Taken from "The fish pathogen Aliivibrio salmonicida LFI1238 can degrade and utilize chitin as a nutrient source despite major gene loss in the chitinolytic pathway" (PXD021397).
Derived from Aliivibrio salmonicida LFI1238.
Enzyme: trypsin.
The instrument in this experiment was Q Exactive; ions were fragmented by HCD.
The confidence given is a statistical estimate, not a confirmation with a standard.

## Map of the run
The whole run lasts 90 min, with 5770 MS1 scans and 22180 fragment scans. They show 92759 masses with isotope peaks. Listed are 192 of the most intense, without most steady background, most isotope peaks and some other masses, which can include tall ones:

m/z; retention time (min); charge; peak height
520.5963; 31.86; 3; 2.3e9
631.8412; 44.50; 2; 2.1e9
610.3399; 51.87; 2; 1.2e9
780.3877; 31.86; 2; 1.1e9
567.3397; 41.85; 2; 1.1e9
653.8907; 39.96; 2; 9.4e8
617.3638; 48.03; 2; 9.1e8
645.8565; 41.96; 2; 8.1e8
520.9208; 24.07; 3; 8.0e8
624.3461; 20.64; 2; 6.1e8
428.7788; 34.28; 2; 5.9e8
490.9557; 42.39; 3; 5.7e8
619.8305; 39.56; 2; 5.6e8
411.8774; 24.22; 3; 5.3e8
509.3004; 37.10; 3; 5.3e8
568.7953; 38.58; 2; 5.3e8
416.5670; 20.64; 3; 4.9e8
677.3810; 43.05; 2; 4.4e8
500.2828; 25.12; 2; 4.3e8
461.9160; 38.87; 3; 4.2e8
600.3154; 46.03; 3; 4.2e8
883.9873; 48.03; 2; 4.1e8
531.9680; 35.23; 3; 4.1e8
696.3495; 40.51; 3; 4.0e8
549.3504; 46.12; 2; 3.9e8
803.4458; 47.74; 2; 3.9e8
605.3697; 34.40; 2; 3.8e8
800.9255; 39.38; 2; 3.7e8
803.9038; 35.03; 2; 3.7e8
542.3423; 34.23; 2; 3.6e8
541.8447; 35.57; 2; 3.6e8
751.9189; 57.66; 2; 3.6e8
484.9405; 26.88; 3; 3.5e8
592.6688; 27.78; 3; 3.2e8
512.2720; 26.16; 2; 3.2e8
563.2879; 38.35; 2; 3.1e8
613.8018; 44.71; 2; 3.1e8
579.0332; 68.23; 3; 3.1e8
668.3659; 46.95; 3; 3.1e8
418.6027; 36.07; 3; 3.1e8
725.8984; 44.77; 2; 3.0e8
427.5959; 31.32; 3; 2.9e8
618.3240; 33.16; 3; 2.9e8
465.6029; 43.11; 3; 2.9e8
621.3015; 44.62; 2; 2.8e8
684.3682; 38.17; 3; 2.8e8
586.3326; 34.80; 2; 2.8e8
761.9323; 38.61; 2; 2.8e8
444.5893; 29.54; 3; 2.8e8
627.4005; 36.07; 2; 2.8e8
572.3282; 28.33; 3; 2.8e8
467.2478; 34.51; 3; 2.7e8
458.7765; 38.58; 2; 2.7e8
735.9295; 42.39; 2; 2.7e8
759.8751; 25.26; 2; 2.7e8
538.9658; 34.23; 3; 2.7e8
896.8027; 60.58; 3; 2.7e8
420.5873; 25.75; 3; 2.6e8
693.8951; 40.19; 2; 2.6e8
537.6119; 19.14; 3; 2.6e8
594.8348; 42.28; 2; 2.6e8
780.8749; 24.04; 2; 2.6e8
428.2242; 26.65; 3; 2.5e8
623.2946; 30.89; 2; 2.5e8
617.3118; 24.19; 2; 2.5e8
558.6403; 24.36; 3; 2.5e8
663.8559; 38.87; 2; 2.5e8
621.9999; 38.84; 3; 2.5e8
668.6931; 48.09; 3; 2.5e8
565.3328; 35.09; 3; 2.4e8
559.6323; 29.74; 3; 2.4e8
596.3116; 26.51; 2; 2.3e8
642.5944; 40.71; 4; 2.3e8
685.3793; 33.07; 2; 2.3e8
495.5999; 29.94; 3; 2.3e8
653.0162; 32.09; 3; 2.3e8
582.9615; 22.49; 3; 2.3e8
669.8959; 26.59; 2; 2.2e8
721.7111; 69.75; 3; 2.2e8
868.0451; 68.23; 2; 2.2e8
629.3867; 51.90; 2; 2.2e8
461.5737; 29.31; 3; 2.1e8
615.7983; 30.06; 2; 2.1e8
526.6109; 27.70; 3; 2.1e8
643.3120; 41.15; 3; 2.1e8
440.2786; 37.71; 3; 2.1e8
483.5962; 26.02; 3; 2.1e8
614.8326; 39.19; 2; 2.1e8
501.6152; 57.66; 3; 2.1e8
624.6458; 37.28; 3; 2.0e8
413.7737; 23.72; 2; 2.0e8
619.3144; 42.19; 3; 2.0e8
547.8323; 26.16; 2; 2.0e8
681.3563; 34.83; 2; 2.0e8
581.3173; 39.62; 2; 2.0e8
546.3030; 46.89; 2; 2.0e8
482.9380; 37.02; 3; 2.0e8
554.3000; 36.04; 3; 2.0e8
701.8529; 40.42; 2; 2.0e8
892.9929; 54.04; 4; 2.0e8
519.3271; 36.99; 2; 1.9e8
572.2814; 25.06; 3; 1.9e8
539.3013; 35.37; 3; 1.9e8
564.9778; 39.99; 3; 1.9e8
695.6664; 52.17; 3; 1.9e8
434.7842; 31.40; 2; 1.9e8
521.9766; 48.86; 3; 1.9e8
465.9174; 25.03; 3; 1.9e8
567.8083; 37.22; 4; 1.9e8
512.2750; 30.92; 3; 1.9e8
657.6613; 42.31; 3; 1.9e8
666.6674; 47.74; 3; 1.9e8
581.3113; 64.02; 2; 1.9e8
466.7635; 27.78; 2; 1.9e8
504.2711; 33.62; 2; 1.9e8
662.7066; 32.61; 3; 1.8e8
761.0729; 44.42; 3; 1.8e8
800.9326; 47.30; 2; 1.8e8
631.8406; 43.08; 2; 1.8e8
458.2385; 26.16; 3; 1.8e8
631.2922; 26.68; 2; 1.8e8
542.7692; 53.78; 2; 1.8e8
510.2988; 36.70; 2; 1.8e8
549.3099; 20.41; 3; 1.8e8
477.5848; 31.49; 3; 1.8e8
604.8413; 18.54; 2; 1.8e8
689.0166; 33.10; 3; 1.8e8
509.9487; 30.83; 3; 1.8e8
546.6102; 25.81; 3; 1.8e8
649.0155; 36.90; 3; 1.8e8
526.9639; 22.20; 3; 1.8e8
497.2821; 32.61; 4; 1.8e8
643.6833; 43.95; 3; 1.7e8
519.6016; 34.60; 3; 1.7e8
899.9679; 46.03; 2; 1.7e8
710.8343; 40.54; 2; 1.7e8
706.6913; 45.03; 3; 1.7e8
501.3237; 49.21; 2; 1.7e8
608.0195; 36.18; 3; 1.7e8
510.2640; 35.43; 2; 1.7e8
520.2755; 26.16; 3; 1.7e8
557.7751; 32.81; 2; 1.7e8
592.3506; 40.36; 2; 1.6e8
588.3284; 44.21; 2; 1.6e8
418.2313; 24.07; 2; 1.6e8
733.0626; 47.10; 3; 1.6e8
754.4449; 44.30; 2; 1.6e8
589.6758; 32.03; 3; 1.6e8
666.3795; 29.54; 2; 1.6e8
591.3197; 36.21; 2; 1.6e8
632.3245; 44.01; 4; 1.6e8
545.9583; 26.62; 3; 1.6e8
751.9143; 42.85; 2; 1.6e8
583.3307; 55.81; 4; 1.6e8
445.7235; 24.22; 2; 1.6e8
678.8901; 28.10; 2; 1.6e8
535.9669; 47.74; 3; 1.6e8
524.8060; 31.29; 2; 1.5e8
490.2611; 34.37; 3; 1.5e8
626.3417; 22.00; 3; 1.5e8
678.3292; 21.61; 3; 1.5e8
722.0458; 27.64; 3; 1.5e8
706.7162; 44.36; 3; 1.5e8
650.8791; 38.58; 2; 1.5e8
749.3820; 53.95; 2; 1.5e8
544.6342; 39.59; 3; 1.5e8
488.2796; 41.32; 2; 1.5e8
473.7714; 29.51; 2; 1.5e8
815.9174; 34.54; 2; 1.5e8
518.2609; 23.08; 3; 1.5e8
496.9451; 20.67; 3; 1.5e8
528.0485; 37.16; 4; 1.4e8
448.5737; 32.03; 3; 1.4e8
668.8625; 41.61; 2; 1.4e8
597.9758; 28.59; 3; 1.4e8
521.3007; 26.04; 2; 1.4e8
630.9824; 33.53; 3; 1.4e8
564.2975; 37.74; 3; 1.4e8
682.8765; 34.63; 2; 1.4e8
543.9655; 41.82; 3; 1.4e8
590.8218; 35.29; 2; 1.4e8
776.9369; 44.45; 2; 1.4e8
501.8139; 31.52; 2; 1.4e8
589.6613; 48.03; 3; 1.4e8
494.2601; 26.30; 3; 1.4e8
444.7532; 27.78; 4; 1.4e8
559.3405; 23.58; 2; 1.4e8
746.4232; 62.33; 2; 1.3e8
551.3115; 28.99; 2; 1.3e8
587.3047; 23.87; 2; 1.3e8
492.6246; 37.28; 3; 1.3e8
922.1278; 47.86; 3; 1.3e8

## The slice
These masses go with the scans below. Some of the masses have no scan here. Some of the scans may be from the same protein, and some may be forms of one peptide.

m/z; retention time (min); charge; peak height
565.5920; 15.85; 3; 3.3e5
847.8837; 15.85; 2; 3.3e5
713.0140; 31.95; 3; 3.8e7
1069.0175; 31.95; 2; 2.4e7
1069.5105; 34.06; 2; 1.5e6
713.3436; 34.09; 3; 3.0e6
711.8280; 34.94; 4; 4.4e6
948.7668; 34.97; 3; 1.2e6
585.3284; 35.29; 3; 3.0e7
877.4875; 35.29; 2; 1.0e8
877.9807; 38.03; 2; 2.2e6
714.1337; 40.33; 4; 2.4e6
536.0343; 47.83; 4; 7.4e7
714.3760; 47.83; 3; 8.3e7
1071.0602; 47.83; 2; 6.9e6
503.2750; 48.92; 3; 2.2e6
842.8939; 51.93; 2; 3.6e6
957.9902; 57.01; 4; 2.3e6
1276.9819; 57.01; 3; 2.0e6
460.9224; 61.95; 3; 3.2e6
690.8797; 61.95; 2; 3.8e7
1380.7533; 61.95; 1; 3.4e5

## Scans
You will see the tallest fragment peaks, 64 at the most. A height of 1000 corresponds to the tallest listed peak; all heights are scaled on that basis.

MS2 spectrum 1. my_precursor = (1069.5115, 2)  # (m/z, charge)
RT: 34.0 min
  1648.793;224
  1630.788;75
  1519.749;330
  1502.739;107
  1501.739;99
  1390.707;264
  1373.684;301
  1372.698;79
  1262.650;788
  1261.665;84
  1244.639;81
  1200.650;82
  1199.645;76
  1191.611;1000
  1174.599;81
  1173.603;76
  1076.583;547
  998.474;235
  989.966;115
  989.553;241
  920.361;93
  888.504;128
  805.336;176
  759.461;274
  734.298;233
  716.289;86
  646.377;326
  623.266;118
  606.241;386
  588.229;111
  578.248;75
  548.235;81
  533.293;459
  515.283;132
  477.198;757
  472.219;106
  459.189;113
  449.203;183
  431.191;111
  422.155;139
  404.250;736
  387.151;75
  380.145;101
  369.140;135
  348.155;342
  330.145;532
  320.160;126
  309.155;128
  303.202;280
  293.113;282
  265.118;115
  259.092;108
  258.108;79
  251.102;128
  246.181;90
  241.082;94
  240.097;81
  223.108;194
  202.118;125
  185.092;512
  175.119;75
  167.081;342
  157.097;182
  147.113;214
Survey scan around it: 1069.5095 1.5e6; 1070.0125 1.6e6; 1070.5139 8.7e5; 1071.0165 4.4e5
Explained peaks:
y1+ 147.113
y2+ 246.181
y3+ 303.202
y4+ 404.250
y5+ 533.293
y6+ 646.377
y7+ 759.461
y8+ 888.504
y9+ 989.553
y10+ 1076.583
y11+ 1191.611
y12+ 1262.650
y13+ 1390.707
y14+ 1519.749
y15+ 1648.793
y18++ 998.474
y5-H2O+ 515.283
y11-H2O+ 1173.603
y12-H2O+ 1244.639
y13-H2O+ 1372.698
y13-NH3+ 1373.684
y14-H2O+ 1501.739
y15-H2O+ 1630.788
y18-NH3++ 989.966
b4-H2O+ 309.155
b5-H2O+ 472.219
int. GV 157.097
int. PS-H2O 167.081
int. PS 185.092
int. SY-CO 223.108
int. EQ-H2O 240.097
int. EE-H2O 241.082
int. SY 251.102
int. EQ 258.108
int. EE 259.092
int. YE-CO 265.118
int. YE 293.113
int. PSY-H2O 330.145
int. PSY 348.155
int. EEQ-H2O 369.140
int. SYE 380.145
int. EEQ 387.151
int. YEE 422.155
int. PSYE 477.198
int. PSYEE 606.241
int. PSYEEQ 734.298
y11-H2O+ isotope 1174.599
y14-H2O+ isotope 1502.739
Best match: AAPSYEEQAN(deam)STELLETGVK
Reliability: firm

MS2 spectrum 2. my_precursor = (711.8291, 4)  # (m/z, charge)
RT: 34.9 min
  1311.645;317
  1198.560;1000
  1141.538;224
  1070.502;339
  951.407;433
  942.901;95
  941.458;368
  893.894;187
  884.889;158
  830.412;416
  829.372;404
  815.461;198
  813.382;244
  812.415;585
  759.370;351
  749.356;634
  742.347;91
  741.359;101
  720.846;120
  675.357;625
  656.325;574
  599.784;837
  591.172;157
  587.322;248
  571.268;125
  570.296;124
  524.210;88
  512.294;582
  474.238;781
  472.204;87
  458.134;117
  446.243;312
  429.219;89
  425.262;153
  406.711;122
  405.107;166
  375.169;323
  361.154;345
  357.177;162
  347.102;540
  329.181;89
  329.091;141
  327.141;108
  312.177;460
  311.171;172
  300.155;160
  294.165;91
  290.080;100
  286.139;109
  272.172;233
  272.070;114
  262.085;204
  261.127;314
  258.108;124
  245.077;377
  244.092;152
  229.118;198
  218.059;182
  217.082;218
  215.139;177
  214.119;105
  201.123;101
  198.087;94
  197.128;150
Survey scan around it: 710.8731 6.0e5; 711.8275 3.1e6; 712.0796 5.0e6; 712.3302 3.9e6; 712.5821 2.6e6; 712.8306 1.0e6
Explained peaks:
y2+ 312.177
y3+ 425.262
y4+ 512.294
y5+ 675.357
y6+ 812.415
y6++ 406.711
y7+ 941.458
y8+ 1070.502
y9+ 1141.538
y9++ 571.268
y10+ 1198.560
y10++ 599.784
y11+ 1311.645
y11++ 656.325
y12++ 720.846
y13++ 749.356
y14++ 829.372
y15++ 893.894
y16++ 951.407
b2+ 261.127
b3+ 375.169
b4+ 474.238
b5+ 587.322
b7+ 759.370
b8+ 830.412
y2-H2O+ 294.165
y15-H2O++ 884.889
y16-NH3++ 942.901
b2-CH4SO+ 197.128
b3-CH4SO+ 311.171
b5-NH3+ 570.296
b7-H2O+ 741.359
b7-NH3+ 742.347
b8-NH3+ 813.382
a4+ 446.243
int. SI 201.123
int. NV 214.119
int. DE-CO 217.082
int. C(cam)G 218.059
int. ID 229.118
int. GDA 244.092
int. DE 245.077
int. GAE 258.108
int. M(ox)N 262.085
int. EC(cam)-H2O 272.070
int. LGD 286.139
int. EC(cam) 290.080
int. DAI 300.155
int. EC(cam)G-H2O 329.091
int. EC(cam)G 347.102
int. LGDA 357.177
int. M(ox)NV 361.154
int. DEC(cam) 405.107
Best match: IM(ox)NVLGDAIDEC(cam)GEIGAEEHYSIHR
Reliability: firm

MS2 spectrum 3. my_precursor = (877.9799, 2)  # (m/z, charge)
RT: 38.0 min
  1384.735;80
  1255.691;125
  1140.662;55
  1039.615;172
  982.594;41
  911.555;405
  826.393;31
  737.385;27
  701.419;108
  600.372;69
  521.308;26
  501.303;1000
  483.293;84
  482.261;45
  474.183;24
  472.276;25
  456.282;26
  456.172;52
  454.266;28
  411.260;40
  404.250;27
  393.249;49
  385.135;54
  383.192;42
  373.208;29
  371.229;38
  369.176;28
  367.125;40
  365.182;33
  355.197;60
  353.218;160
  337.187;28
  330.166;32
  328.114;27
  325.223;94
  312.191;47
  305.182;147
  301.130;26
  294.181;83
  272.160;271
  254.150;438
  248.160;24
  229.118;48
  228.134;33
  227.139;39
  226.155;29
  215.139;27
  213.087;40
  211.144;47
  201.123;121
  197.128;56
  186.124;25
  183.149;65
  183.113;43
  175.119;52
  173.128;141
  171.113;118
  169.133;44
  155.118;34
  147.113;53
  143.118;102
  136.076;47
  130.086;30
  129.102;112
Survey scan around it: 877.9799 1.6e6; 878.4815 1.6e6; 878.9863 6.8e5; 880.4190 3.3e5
Explained peaks:
y1+ 147.113
y2+ 248.160
y3+ 305.182
y4+ 404.250
y5+ 501.303
y6+ 600.372
y7+ 701.419
y9+ 911.555
y9++ 456.282
y10+ 982.594
y11+ 1039.615
y12+ 1140.662
y13+ 1255.691
y14+ 1384.735
b2+ 171.113
b3+ 272.160
b4+ 371.229
y1-H2O+ 129.102
y1-NH3+ 130.086
y5-H2O+ 483.293
b3-H2O+ 254.150
b4-H2O+ 353.218
b5-H2O+ 482.261
b9-H2O+ 826.393
a2+ 143.118
int. VP-CO 169.133
int. TV-CO 173.128
int. TV-H2O 183.113
int. PI-CO 183.149
int. VP 197.128
int. TV 201.123
int. PI 211.144
int. LT 215.139
int. VE 229.118
int. PIT-H2O 294.181
int. PIT 312.191
int. TVE 330.166
int. PVGT 355.197
int. PITV 411.260
Best match: GLTVEN(deam)TGAPITVPVGTK
Reliability: firm

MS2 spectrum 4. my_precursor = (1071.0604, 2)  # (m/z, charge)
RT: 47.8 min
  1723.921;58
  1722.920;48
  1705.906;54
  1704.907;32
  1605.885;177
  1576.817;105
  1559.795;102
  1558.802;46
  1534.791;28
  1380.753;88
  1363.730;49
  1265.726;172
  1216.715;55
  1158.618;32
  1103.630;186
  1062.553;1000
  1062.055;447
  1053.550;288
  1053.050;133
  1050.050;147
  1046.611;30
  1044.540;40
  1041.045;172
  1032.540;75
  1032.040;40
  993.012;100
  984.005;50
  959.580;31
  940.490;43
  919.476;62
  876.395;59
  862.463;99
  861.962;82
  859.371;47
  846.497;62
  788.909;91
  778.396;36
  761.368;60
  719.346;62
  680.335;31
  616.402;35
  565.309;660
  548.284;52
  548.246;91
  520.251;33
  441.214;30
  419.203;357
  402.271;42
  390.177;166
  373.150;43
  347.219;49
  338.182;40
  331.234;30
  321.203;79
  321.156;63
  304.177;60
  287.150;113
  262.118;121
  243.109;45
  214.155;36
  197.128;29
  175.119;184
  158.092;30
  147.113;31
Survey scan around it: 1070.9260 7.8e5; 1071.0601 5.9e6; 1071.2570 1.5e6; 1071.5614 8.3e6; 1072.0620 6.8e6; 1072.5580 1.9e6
Explained peaks:
y1+ 175.119
y2+ 338.182
y4+ 565.309
y5+ 680.335
y7+ 940.490
y10+ 1265.726
y11+ 1380.753
y14+ 1722.920
y14++ 861.962
y15++ 919.476
b2+ 304.177
b3+ 419.203
b4+ 548.246
b6+ 761.368
b7+ 876.395
b13+ 1576.817
b13++ 788.909
b16++ 984.005
y1-NH3+ 158.092
y2-NH3+ 321.156
y4-NH3+ 548.284
y11-NH3+ 1363.730
y14-H2O+ 1704.907
b2-NH3+ 287.150
b7-NH3+ 859.371
b13-H2O+ 1558.802
b13-NH3+ 1559.795
a4+ 520.251
prec-H2O++ 1062.055
prec-NH3++ 1062.553
y14++ isotope 862.463
y14-H2O+ isotope 1705.906
y14+ isotope 1723.921
Best match: FRDEGRDVLLFIDNIYR
Reliability: firm

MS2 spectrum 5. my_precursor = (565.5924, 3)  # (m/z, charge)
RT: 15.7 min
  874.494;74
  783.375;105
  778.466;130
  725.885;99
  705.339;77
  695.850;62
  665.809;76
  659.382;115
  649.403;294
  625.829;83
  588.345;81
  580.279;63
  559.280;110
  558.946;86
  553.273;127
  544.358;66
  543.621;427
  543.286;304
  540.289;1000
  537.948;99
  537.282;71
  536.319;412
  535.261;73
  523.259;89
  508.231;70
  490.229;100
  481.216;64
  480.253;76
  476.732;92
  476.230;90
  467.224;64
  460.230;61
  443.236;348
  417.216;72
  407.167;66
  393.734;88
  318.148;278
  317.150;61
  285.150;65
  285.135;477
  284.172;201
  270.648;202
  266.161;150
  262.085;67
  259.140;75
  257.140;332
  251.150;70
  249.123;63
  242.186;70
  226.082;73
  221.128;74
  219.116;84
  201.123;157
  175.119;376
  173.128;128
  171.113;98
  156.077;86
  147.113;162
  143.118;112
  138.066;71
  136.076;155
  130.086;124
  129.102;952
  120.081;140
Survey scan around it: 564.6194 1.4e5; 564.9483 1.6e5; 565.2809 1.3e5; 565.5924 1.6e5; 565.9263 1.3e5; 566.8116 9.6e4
Explained peaks:
y1+ 175.119
y4+ 443.236
y5+ 540.289
y5++ 270.648
y7+ 783.375
b2+ 171.113
b3+ 318.148
b4+ 417.216
b5+ 580.279
y5-NH3+ 523.259
a2+ 143.118
immonium Y 136.076
Best match: VAM(ox)VYGQM(ox)NEPPGNR
Reliability: firm

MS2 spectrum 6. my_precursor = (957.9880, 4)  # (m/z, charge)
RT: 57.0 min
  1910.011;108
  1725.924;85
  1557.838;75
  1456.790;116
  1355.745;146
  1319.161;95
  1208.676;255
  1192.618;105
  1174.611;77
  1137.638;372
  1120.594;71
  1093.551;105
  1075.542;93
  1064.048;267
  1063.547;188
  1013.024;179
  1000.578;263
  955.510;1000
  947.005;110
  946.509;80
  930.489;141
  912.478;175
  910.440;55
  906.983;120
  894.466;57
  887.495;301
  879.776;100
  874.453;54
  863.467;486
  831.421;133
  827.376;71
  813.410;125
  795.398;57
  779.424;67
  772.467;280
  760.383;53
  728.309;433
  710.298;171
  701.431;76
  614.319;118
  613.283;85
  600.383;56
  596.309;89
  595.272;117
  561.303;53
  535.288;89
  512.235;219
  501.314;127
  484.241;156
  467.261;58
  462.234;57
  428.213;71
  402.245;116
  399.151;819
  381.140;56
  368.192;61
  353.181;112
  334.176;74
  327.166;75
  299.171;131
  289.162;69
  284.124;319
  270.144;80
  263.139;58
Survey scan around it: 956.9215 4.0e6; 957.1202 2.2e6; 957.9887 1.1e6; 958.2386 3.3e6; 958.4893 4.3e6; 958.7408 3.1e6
Explained peaks:
y2+ 289.162
y3+ 402.245
y4+ 501.314
y5+ 600.383
y6+ 701.431
y7+ 772.467
y8+ 887.495
y9+ 1000.578
y10+ 1137.638
y11+ 1208.676
y12+ 1355.745
y13+ 1456.790
y14+ 1557.838
y14++ 779.424
y16+ 1725.924
y16++ 863.467
y17++ 906.983
y18+ 1910.011
y18++ 955.510
y19++ 1013.024
y20++ 1063.547
y25++ 1319.161
y25+++ 879.776
b8+ 760.383
b9+ 831.421
b10+ 930.489
b11+ 1093.551
b12+ 1192.618
y18-H2O++ 946.509
y18-NH3++ 947.005
b4-H2O+ 327.166
b5-H2O+ 428.213
b7-H2O+ 614.319
b9-H2O+ 813.410
b10-H2O+ 912.478
b11-H2O+ 1075.542
b12-H2O+ 1174.611
int. VY 263.139
int. PAT 270.144
int. PAD 284.124
int. VQA 299.171
int. AVY 334.176
int. PSPA 353.181
int. PADD 399.151
int. QAVY 462.234
int. PADDL 512.235
int. PADDLT 613.283
y20++ isotope 1064.048
Best match: SGSITSVQAVYVPADDLTDPSPATTFAHLDATVVLNR
Reliability: firm

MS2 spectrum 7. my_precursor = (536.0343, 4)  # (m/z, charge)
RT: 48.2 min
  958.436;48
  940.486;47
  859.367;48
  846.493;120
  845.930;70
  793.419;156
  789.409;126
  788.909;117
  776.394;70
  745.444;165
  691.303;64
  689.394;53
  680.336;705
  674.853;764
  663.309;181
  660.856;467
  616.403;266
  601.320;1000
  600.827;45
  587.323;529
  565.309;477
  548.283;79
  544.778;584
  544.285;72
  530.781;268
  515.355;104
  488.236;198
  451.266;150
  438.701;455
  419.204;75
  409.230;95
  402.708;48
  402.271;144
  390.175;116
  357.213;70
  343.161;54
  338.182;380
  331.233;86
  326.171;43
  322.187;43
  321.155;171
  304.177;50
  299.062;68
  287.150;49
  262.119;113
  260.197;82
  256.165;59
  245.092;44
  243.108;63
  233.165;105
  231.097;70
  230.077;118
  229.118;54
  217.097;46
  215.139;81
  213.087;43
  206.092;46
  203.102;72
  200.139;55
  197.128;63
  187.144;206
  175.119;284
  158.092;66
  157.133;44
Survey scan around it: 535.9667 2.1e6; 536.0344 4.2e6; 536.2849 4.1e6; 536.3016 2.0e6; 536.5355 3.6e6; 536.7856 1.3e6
Same neutral mass as scan 4, at another charge and at about the same time. The peaks in common include scan 4's b2+, b3+, b13++, y1+, y2+, y4+, y5+ and y7+.
Explained peaks:
y1+ 175.119
y2+ 338.182
y3+ 451.266
y4+ 565.309
y5+ 680.336
y6+ 793.419
y7+ 940.486
b2+ 304.177
b3+ 419.204
b7++ 438.701
b8++ 488.236
b9++ 544.778
b10++ 601.320
b11++ 674.853
b13++ 788.909
b14++ 845.930
y1-NH3+ 158.092
y2-NH3+ 321.155
y4-NH3+ 548.283
y5-NH3+ 663.309
y6-NH3+ 776.394
b2-NH3+ 287.150
b7-NH3+ 859.367
b8-NH3+ 958.436
int. ID 229.118
int. DN 230.077
int. IDN 343.161
b13++ isotope 789.409
Best match: FRDEGRDVLLFIDNIYR
Reliability: firm
Likely co-fragmented peptide: FNQIGSLTETLAAIK, charge 3, m/z 535.97; its peaks: y2+ 260.197, b2+ 262.119, y3+ 331.233, b3+ 390.175, y4+ 402.271, y5+ 515.355, y6+ 616.403, y7+ 745.444, y8+ 846.493

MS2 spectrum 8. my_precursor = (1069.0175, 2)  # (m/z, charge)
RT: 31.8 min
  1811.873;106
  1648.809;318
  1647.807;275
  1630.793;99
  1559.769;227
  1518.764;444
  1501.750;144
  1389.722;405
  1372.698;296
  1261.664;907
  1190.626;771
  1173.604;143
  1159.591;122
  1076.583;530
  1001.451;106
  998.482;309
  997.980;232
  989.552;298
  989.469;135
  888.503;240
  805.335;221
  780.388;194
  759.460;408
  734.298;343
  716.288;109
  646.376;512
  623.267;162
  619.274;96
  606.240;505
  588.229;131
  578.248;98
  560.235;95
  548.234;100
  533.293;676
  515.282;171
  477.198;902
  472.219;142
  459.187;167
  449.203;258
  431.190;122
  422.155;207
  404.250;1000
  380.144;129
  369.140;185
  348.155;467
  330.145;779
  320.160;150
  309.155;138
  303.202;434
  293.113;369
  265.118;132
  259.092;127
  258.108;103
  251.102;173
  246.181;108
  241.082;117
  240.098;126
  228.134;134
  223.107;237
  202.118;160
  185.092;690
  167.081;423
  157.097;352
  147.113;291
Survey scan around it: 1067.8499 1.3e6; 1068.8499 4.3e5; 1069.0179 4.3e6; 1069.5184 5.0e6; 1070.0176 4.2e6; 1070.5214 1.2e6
Relative to scan 1, this peptide measures about 0.99 Da lighter. The peaks in common include that scan's y3+, y4+, y5+, y6+, y7+, y8+, y9+ and y10+. Moved by the same mass: that scan's y11+ to 1190.626, y12+ to 1261.664, y13+ to 1389.722, y14+ to 1518.764, y15+ to 1647.807.
Explained peaks:
y1+ 147.113
y2+ 246.181
y3+ 303.202
y4+ 404.250
y5+ 533.293
y6+ 646.376
y7+ 759.460
y8+ 888.503
y9+ 989.552
y10+ 1076.583
y11+ 1190.626
y12+ 1261.664
y13+ 1389.722
y14+ 1518.764
y15+ 1647.807
y18++ 997.980
b6+ 619.274
y5-H2O+ 515.282
y11-NH3+ 1173.604
y13-NH3+ 1372.698
y14-NH3+ 1501.750
y15-NH3+ 1630.793
y18-NH3++ 989.469
b4-H2O+ 309.155
b5-H2O+ 472.219
int. GV 157.097
int. PS-H2O 167.081
int. PS 185.092
int. SY-CO 223.107
int. EQ-H2O 240.098
int. EE-H2O 241.082
int. SY 251.102
int. EQ 258.108
int. EE 259.092
int. YE-CO 265.118
int. YE 293.113
int. PSY-H2O 330.145
int. PSY 348.155
int. SYE 380.144
int. YEE 422.155
int. PSYE 477.198
int. PSYEE 606.240
int. PSYEEQ 734.298
y18++ isotope 998.482
y15+ isotope 1648.809
Best match: AAPSYEEQANSTELLETGVK
Reliability: firm

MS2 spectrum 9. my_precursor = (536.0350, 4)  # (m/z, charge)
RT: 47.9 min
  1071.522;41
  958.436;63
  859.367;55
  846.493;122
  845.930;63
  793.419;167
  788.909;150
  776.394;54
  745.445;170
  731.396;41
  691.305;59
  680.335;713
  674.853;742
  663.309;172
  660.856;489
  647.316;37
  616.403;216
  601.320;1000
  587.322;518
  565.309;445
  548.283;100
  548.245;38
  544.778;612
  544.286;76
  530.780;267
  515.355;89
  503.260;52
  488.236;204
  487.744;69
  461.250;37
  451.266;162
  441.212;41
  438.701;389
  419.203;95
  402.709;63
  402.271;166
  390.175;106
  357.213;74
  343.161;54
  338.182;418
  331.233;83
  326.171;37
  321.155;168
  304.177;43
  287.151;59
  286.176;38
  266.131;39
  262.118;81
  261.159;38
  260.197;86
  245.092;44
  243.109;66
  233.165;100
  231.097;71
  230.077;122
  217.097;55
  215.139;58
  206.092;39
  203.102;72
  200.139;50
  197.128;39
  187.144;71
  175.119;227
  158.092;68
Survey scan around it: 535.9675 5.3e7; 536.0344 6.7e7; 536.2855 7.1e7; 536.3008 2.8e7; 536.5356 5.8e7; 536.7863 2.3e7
Same precursor as scan 7 and at about the same time. Recurring here: scan 7's b13++, b14++, y1+, y2+, y3+, y4+, y5+ and y6+.
Explained peaks:
y1+ 175.119
y2+ 338.182
y3+ 451.266
y4+ 565.309
y5+ 680.335
y6+ 793.419
b2+ 304.177
b3+ 419.203
b4+ 548.245
b7++ 438.701
b8++ 488.236
b9++ 544.778
b10++ 601.320
b11++ 674.853
b12++ 731.396
b13++ 788.909
b14++ 845.930
y1-NH3+ 158.092
y2-NH3+ 321.155
y4-NH3+ 548.283
y5-NH3+ 663.309
y6-NH3+ 776.394
b2-NH3+ 287.151
b7-NH3+ 859.367
b8-NH3+ 958.436
b9-NH3+ 1071.522
int. DN 230.077
int. LF-CO 233.165
int. LF 261.159
int. IDN 343.161
Best match: FRDEGRDVLLFIDNIYR
Reliability: firm
Likely co-fragmented peptide: FNQIGSLTETLAAIK, charge 3, m/z 535.97; its peaks: y2+ 260.197, b2+ 262.118, y3+ 331.233, b3+ 390.175, y4+ 402.271, b4+ 503.260, y5+ 515.355, y6+ 616.403, b6+ 647.316, y7+ 745.445, y8+ 846.493

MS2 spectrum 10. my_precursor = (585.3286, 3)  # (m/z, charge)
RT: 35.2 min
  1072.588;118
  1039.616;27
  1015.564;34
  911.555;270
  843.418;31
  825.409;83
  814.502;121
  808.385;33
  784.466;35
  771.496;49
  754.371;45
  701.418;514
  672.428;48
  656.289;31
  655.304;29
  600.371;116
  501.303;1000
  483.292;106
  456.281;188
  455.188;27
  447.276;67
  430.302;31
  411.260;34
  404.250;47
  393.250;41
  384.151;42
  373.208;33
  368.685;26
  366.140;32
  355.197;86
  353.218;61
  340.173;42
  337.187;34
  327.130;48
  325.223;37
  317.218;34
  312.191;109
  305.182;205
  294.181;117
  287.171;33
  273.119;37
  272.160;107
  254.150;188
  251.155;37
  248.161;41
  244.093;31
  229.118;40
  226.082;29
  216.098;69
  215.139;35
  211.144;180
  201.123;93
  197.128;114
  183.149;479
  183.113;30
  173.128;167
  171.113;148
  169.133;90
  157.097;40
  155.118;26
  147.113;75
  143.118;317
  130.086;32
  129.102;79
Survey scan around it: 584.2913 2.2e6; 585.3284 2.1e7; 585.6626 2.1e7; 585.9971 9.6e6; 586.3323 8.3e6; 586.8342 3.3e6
Against scan 3, this peptide measures about 0.98 Da lighter. Shared peaks include that scan's y3+, y4+, y5+, y6+, y7+, y9+, y9++ and y11+.
Explained peaks:
y1+ 147.113
y2+ 248.161
y3+ 305.182
y4+ 404.250
y5+ 501.303
y5++ 251.155
y6+ 600.371
y7+ 701.418
y8+ 814.502
y9+ 911.555
y9++ 456.281
y11+ 1039.616
b2+ 171.113
b3+ 272.160
b9+ 843.418
y1-H2O+ 129.102
y1-NH3+ 130.086
y3-H2O+ 287.171
y5-H2O+ 483.292
y9-H2O++ 447.276
b3-H2O+ 254.150
b4-H2O+ 353.218
b8-H2O+ 754.371
b9-H2O+ 825.409
a2+ 143.118
int. VG 157.097
int. VP-CO 169.133
int. TV-CO 173.128
int. TV-H2O 183.113
int. PI-CO 183.149
int. VP 197.128
int. TV 201.123
int. PI 211.144
int. LT 215.139
int. NT 216.098
int. EN-H2O 226.082
int. VE 229.118
int. EN 244.093
int. NTG 273.119
int. PIT-H2O 294.181
int. PIT 312.191
int. PVGT 355.197
int. PITV 411.260
Best match: GLTVENTGAPITVPVGTK
Reliability: firm

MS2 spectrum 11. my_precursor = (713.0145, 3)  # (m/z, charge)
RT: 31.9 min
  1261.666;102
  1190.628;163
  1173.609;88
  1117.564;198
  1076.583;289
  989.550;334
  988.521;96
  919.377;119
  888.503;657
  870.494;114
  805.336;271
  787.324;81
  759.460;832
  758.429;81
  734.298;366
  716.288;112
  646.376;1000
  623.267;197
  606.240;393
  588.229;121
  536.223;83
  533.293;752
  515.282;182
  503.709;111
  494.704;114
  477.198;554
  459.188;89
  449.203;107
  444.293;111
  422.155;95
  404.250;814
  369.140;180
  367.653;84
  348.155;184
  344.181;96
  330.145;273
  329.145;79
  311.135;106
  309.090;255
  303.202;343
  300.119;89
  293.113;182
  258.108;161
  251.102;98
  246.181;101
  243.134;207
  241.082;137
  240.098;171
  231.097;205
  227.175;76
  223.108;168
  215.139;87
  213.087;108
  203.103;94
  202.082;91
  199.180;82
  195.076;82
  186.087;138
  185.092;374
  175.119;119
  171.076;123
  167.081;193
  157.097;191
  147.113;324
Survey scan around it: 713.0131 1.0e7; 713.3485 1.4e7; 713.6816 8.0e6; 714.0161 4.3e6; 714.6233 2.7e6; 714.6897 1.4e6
The same neutral mass as scan 8, in a different charge state and at about the same time. Recurring here: scan 8's y5+, y6+, y7+, y8+, y9+, y10+, y11+ and y12+.
Explained peaks:
y1+ 147.113
y2+ 246.181
y3+ 303.202
y4+ 404.250
y5+ 533.293
y6+ 646.376
y7+ 759.460
y8+ 888.503
y9+ 989.550
y10+ 1076.583
y11+ 1190.628
y12+ 1261.666
y5-H2O+ 515.282
y8-H2O+ 870.494
y11-NH3+ 1173.609
int. GV 157.097
int. PS-H2O 167.081
int. PS 185.092
int. AN 186.087
int. LL-CO 199.180
int. NS 202.082
int. TE-CO 203.103
int. TE-H2O 213.087
int. EL-CO 215.139
int. SY-CO 223.108
int. LL 227.175
int. TE 231.097
int. EQ-H2O 240.098
int. EL 243.134
int. SY 251.102
int. EQ 258.108
int. YE 293.113
int. EQA-H2O 311.135
int. EQA 329.145
int. PSY-H2O 330.145
int. TEL 344.181
int. PSY 348.155
int. YEE 422.155
int. PSYE 477.198
int. PSYEE 606.240
int. PSYEEQ 734.298
Best match: AAPSYEEQANSTELLETGVK
Reliability: firm

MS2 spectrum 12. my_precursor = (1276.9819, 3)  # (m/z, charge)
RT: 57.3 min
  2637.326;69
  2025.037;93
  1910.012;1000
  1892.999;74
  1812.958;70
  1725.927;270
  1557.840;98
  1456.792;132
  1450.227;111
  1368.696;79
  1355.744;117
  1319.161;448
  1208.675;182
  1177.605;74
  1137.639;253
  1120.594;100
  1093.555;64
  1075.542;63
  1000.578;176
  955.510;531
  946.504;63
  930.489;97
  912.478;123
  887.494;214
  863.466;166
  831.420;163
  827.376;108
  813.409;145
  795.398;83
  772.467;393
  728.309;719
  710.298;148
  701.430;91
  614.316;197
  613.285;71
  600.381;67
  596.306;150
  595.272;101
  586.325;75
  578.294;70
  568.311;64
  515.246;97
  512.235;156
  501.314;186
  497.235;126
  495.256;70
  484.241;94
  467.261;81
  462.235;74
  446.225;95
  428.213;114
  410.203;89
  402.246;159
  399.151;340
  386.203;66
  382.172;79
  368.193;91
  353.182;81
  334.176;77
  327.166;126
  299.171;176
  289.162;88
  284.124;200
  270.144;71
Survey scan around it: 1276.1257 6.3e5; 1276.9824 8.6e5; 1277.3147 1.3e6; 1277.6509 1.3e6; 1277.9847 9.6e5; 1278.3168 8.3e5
Same neutral mass as scan 6, at another charge and at about the same time. Shared peaks include that scan's y12+, y13+, y14+, y16+, y16++, y18+, y18++ and y25++.
Explained peaks:
y2+ 289.162
y3+ 402.246
y4+ 501.314
y5+ 600.381
y6+ 701.430
y7+ 772.467
y8+ 887.494
y9+ 1000.578
y10+ 1137.639
y11+ 1208.675
y12+ 1355.744
y13+ 1456.792
y14+ 1557.840
y16+ 1725.927
y16++ 863.466
y17+ 1812.958
y18+ 1910.012
y18++ 955.510
y19+ 2025.037
y22++ 1177.605
y25+ 2637.326
y25++ 1319.161
y26++ 1368.696
y27++ 1450.227
b5+ 446.225
b9+ 831.420
b10+ 930.489
b11+ 1093.555
y18-NH3+ 1892.999
y18-H2O++ 946.504
b4-H2O+ 327.166
b5-H2O+ 428.213
b6-H2O+ 515.246
b7-H2O+ 614.316
b9-H2O+ 813.409
b10-H2O+ 912.478
b11-H2O+ 1075.542
int. PAT 270.144
int. PAD 284.124
int. VQA 299.171
int. AVY 334.176
int. PSPA 353.182
int. SVQA 386.203
int. PADD 399.151
int. QAVY 462.235
int. PADDL 512.235
int. PADDLT 613.285
Best match: SGSITSVQAVYVPADDLTDPSPATTFAHLDATVVLNR
Reliability: firm

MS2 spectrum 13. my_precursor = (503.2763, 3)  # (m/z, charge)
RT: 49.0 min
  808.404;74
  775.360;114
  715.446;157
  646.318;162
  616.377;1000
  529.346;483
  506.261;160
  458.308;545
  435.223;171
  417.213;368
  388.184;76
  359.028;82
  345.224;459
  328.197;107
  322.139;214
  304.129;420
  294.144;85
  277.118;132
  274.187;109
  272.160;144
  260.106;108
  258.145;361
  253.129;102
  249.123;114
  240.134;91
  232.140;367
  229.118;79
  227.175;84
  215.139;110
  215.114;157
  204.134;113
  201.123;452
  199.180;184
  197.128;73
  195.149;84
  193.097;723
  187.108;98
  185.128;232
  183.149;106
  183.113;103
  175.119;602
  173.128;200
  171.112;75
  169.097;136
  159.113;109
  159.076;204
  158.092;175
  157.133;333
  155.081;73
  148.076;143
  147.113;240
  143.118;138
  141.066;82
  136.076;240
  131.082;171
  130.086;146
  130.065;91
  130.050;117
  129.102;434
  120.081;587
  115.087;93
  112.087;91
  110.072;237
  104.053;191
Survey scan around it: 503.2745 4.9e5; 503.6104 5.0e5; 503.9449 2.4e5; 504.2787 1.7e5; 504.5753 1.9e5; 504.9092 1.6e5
Explained peaks:
y1+ 175.119
y2+ 232.140
y3+ 345.224
y4+ 458.308
y5+ 529.346
y6+ 616.377
y7+ 715.446
b2+ 322.139
b3+ 435.223
b4+ 506.261
y1-NH3+ 158.092
y2-NH3+ 215.114
y3-NH3+ 328.197
b2-H2O+ 304.129
b3-H2O+ 417.213
b6-H2O+ 646.318
b7-H2O+ 775.360
a1+ 193.097
a2+ 294.144
int. GT-CO 131.082
int. GT-H2O 141.066
int. LG-CO 143.118
int. LA-CO 157.133
int. GT 159.076
int. VS-CO 159.113
int. VS-H2O 169.097
int. LG 171.112
int. LA 185.128
int. VS 187.108
int. TL-H2O 197.128
int. LL-CO 199.180
int. EV-CO 201.123
int. TL 215.139
int. LL 227.175
int. EV 229.118
int. VSA-H2O 240.134
int. VSA 258.145
int. SAL 272.160
immonium R-NH3 112.087
immonium Y 136.076
Best match: (cam)-YTLAGTEVSALLGR
Reliability: fair

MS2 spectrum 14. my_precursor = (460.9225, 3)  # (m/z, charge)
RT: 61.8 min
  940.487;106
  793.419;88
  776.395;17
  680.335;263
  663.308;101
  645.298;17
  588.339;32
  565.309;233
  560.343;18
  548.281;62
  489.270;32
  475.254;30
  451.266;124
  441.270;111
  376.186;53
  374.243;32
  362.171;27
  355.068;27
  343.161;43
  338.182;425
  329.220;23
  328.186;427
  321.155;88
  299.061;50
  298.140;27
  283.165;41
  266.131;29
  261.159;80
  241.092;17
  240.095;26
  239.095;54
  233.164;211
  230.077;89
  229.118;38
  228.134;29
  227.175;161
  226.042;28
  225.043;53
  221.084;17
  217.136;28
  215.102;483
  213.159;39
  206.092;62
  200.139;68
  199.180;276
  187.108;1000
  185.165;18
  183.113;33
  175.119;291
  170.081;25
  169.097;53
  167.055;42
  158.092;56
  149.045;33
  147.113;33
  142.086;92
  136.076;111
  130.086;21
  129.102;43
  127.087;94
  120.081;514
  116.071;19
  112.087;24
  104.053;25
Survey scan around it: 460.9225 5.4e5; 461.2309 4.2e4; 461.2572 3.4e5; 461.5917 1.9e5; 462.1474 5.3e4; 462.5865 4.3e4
Against scan 4, the neutral mass is about 760.36 Da lighter. Shared peaks include scan 4's y1+, y2+, y4+, y5+ and y7+.
Explained peaks:
y1+ 175.119
y2+ 338.182
y3+ 451.266
y4+ 565.309
y5+ 680.335
y6+ 793.419
y7+ 940.487
b2+ 215.102
b3+ 328.186
b4+ 441.270
b5+ 588.339
y1-NH3+ 158.092
y2-NH3+ 321.155
y4-NH3+ 548.281
y5-NH3+ 663.308
y6-NH3+ 776.395
a2+ 187.108
a5+ 560.343
int. VL-CO 185.165
int. LL-CO 199.180
int. NI-CO 200.139
int. VL 213.159
int. LL 227.175
int. NI 228.134
int. ID 229.118
int. DN 230.077
int. LF-CO 233.164
int. LF 261.159
int. IDN 343.161
int. LLF 374.243
int. FID 376.186
int. LFID 489.270
immonium R-NH3 112.087
immonium F 120.081
immonium Y 136.076
Best match: DVLLFIDNIYR
Reliability: firm

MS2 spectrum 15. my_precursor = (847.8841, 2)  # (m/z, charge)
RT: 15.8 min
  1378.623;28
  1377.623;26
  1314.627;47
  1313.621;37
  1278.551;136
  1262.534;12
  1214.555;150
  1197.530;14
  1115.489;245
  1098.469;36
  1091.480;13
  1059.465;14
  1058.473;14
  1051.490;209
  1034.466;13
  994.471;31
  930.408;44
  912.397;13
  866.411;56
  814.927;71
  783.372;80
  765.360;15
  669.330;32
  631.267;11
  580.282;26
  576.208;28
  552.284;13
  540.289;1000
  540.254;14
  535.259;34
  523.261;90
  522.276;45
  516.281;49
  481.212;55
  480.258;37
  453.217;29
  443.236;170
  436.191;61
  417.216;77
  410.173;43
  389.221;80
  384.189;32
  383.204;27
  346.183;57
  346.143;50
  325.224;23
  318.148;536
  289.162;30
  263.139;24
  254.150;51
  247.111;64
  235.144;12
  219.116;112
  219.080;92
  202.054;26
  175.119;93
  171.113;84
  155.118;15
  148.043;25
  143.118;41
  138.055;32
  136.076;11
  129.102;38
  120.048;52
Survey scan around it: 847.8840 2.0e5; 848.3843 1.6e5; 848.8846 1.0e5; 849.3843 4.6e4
Same neutral mass as scan 5, at another charge and at about the same time. Shared peaks include that scan's b2+, b3+, b4+, b5+, y1+, y4+, y5+ and y7+.
Explained peaks:
y1+ 175.119
y2+ 289.162
y3+ 346.183
y4+ 443.236
y5+ 540.289
y6+ 669.330
y7+ 783.372
y8+ 930.408
y9+ 1058.473
y10+ 1115.489
y11+ 1278.551
y12+ 1377.623
b2+ 171.113
b3+ 318.148
b4+ 417.216
b5+ 580.282
b7+ 765.360
b8+ 912.397
y5-NH3+ 523.261
y8-CH4SO+ 866.411
y9-CH4SO+ 994.471
y10-CH4SO+ 1051.490
y10-NH3+ 1098.469
y11-CH4SO+ 1214.555
y11-NH3++ 631.267
y12-CH4SO+ 1313.621
b3-CH4SO+ 254.150
b5-CH4SO+ 516.281
b10-CH4SO+ 1091.480
a2+ 143.118
a4+ 389.221
a5+ 552.284
int. AM(ox) 219.080
int. M(ox)V-CO 219.116
int. VY-CO 235.144
int. M(ox)V 247.111
int. VY 263.139
int. M(ox)VY 410.173
int. AM(ox)VY 481.212
immonium Y 136.076
y12-CH4SO+ isotope 1314.627
y12+ isotope 1378.623
Best match: VAM(ox)VYGQM(ox)NEPPGNR
Reliability: firm

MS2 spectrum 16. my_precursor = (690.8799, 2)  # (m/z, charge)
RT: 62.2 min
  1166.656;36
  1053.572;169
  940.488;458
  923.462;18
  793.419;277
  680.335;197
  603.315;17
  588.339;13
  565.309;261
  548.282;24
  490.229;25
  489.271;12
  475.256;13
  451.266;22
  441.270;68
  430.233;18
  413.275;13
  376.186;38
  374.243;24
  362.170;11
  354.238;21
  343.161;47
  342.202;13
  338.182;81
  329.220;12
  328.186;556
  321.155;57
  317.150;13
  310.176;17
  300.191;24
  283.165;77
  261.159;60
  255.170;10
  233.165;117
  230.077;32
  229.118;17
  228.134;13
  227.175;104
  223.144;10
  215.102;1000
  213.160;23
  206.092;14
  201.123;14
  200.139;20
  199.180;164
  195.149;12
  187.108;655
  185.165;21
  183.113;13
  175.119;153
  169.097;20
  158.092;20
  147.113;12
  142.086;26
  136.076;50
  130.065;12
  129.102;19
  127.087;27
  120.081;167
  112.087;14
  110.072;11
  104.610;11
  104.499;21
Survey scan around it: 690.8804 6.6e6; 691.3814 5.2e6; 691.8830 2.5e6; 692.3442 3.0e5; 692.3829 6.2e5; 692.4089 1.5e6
Same neutral mass as scan 14, at another charge and at about the same time. The peaks in common include scan 14's b5+, y1+, y2+, y3+, y4+, y5+, y6+ and y7+.
Explained peaks:
y1+ 175.119
y2+ 338.182
y3+ 451.266
y4+ 565.309
y5+ 680.335
y6+ 793.419
y7+ 940.488
y8+ 1053.572
y9+ 1166.656
b2+ 215.102
b3+ 328.186
b4+ 441.270
b5+ 588.339
y1-NH3+ 158.092
y2-NH3+ 321.155
y4-NH3+ 548.282
y7-NH3+ 923.462
b3-H2O+ 310.176
a2+ 187.108
a3+ 300.191
a4+ 413.275
int. VL-CO 185.165
int. LL-CO 199.180
int. NI-CO 200.139
int. ID-CO 201.123
int. VL 213.160
int. LL 227.175
int. NI 228.134
int. ID 229.118
int. DN 230.077
int. LF-CO 233.165
int. LF 261.159
int. IDN 343.161
int. LLF 374.243
int. FID 376.186
int. LFID 489.271
int. FIDN 490.229
immonium R-NH3 112.087
immonium F 120.081
immonium Y 136.076
Best match: DVLLFIDNIYR
Reliability: firm

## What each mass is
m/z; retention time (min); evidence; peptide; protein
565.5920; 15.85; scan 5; VAM(ox)VYGQM(ox)NEPPGNR; atpD
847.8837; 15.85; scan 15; VAM(ox)VYGQM(ox)NEPPGNR; atpD
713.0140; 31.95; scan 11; AAPSYEEQANSTELLETGVK; atpD
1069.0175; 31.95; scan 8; AAPSYEEQANSTELLETGVK; atpD
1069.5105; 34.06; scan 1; AAPSYEEQAN(deam)STELLETGVK; atpD
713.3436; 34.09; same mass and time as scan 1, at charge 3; AAPSYEEQAN(deam)STELLETGVK; atpD
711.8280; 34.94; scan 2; IM(ox)NVLGDAIDEC(cam)GEIGAEEHYSIHR; atpD
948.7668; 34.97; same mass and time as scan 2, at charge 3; IM(ox)NVLGDAIDEC(cam)GEIGAEEHYSIHR; atpD
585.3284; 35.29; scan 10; GLTVENTGAPITVPVGTK; atpD
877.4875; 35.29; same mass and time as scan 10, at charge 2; GLTVENTGAPITVPVGTK; atpD
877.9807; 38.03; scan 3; GLTVEN(deam)TGAPITVPVGTK; atpD
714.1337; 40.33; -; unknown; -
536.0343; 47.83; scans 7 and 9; FRDEGRDVLLFIDNIYR; atpD
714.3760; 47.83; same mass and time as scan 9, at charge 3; FRDEGRDVLLFIDNIYR; atpD
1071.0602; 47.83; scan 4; FRDEGRDVLLFIDNIYR; atpD
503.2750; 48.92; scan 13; (cam)-YTLAGTEVSALLGR (uncertain); atpD, if the peptide is right
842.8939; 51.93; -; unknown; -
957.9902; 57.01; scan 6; SGSITSVQAVYVPADDLTDPSPATTFAHLDATVVLNR; atpD
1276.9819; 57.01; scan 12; SGSITSVQAVYVPADDLTDPSPATTFAHLDATVVLNR; atpD
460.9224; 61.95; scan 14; DVLLFIDNIYR; atpD
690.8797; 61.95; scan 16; DVLLFIDNIYR; atpD
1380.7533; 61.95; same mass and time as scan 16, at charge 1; DVLLFIDNIYR; atpD

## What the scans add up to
- Scans 1, 2, 3, 4, 5, 6, 7, 8, 9, 10, 11, 12, 14, 15 and 16: 7 peptides of ATP synthase subunit beta (atpD, B6EHG4). These scans cover residues 66-83, 88-132, 210-224, 238-254 and 295-331 of its 467 residues. Scan 13 may belong here too.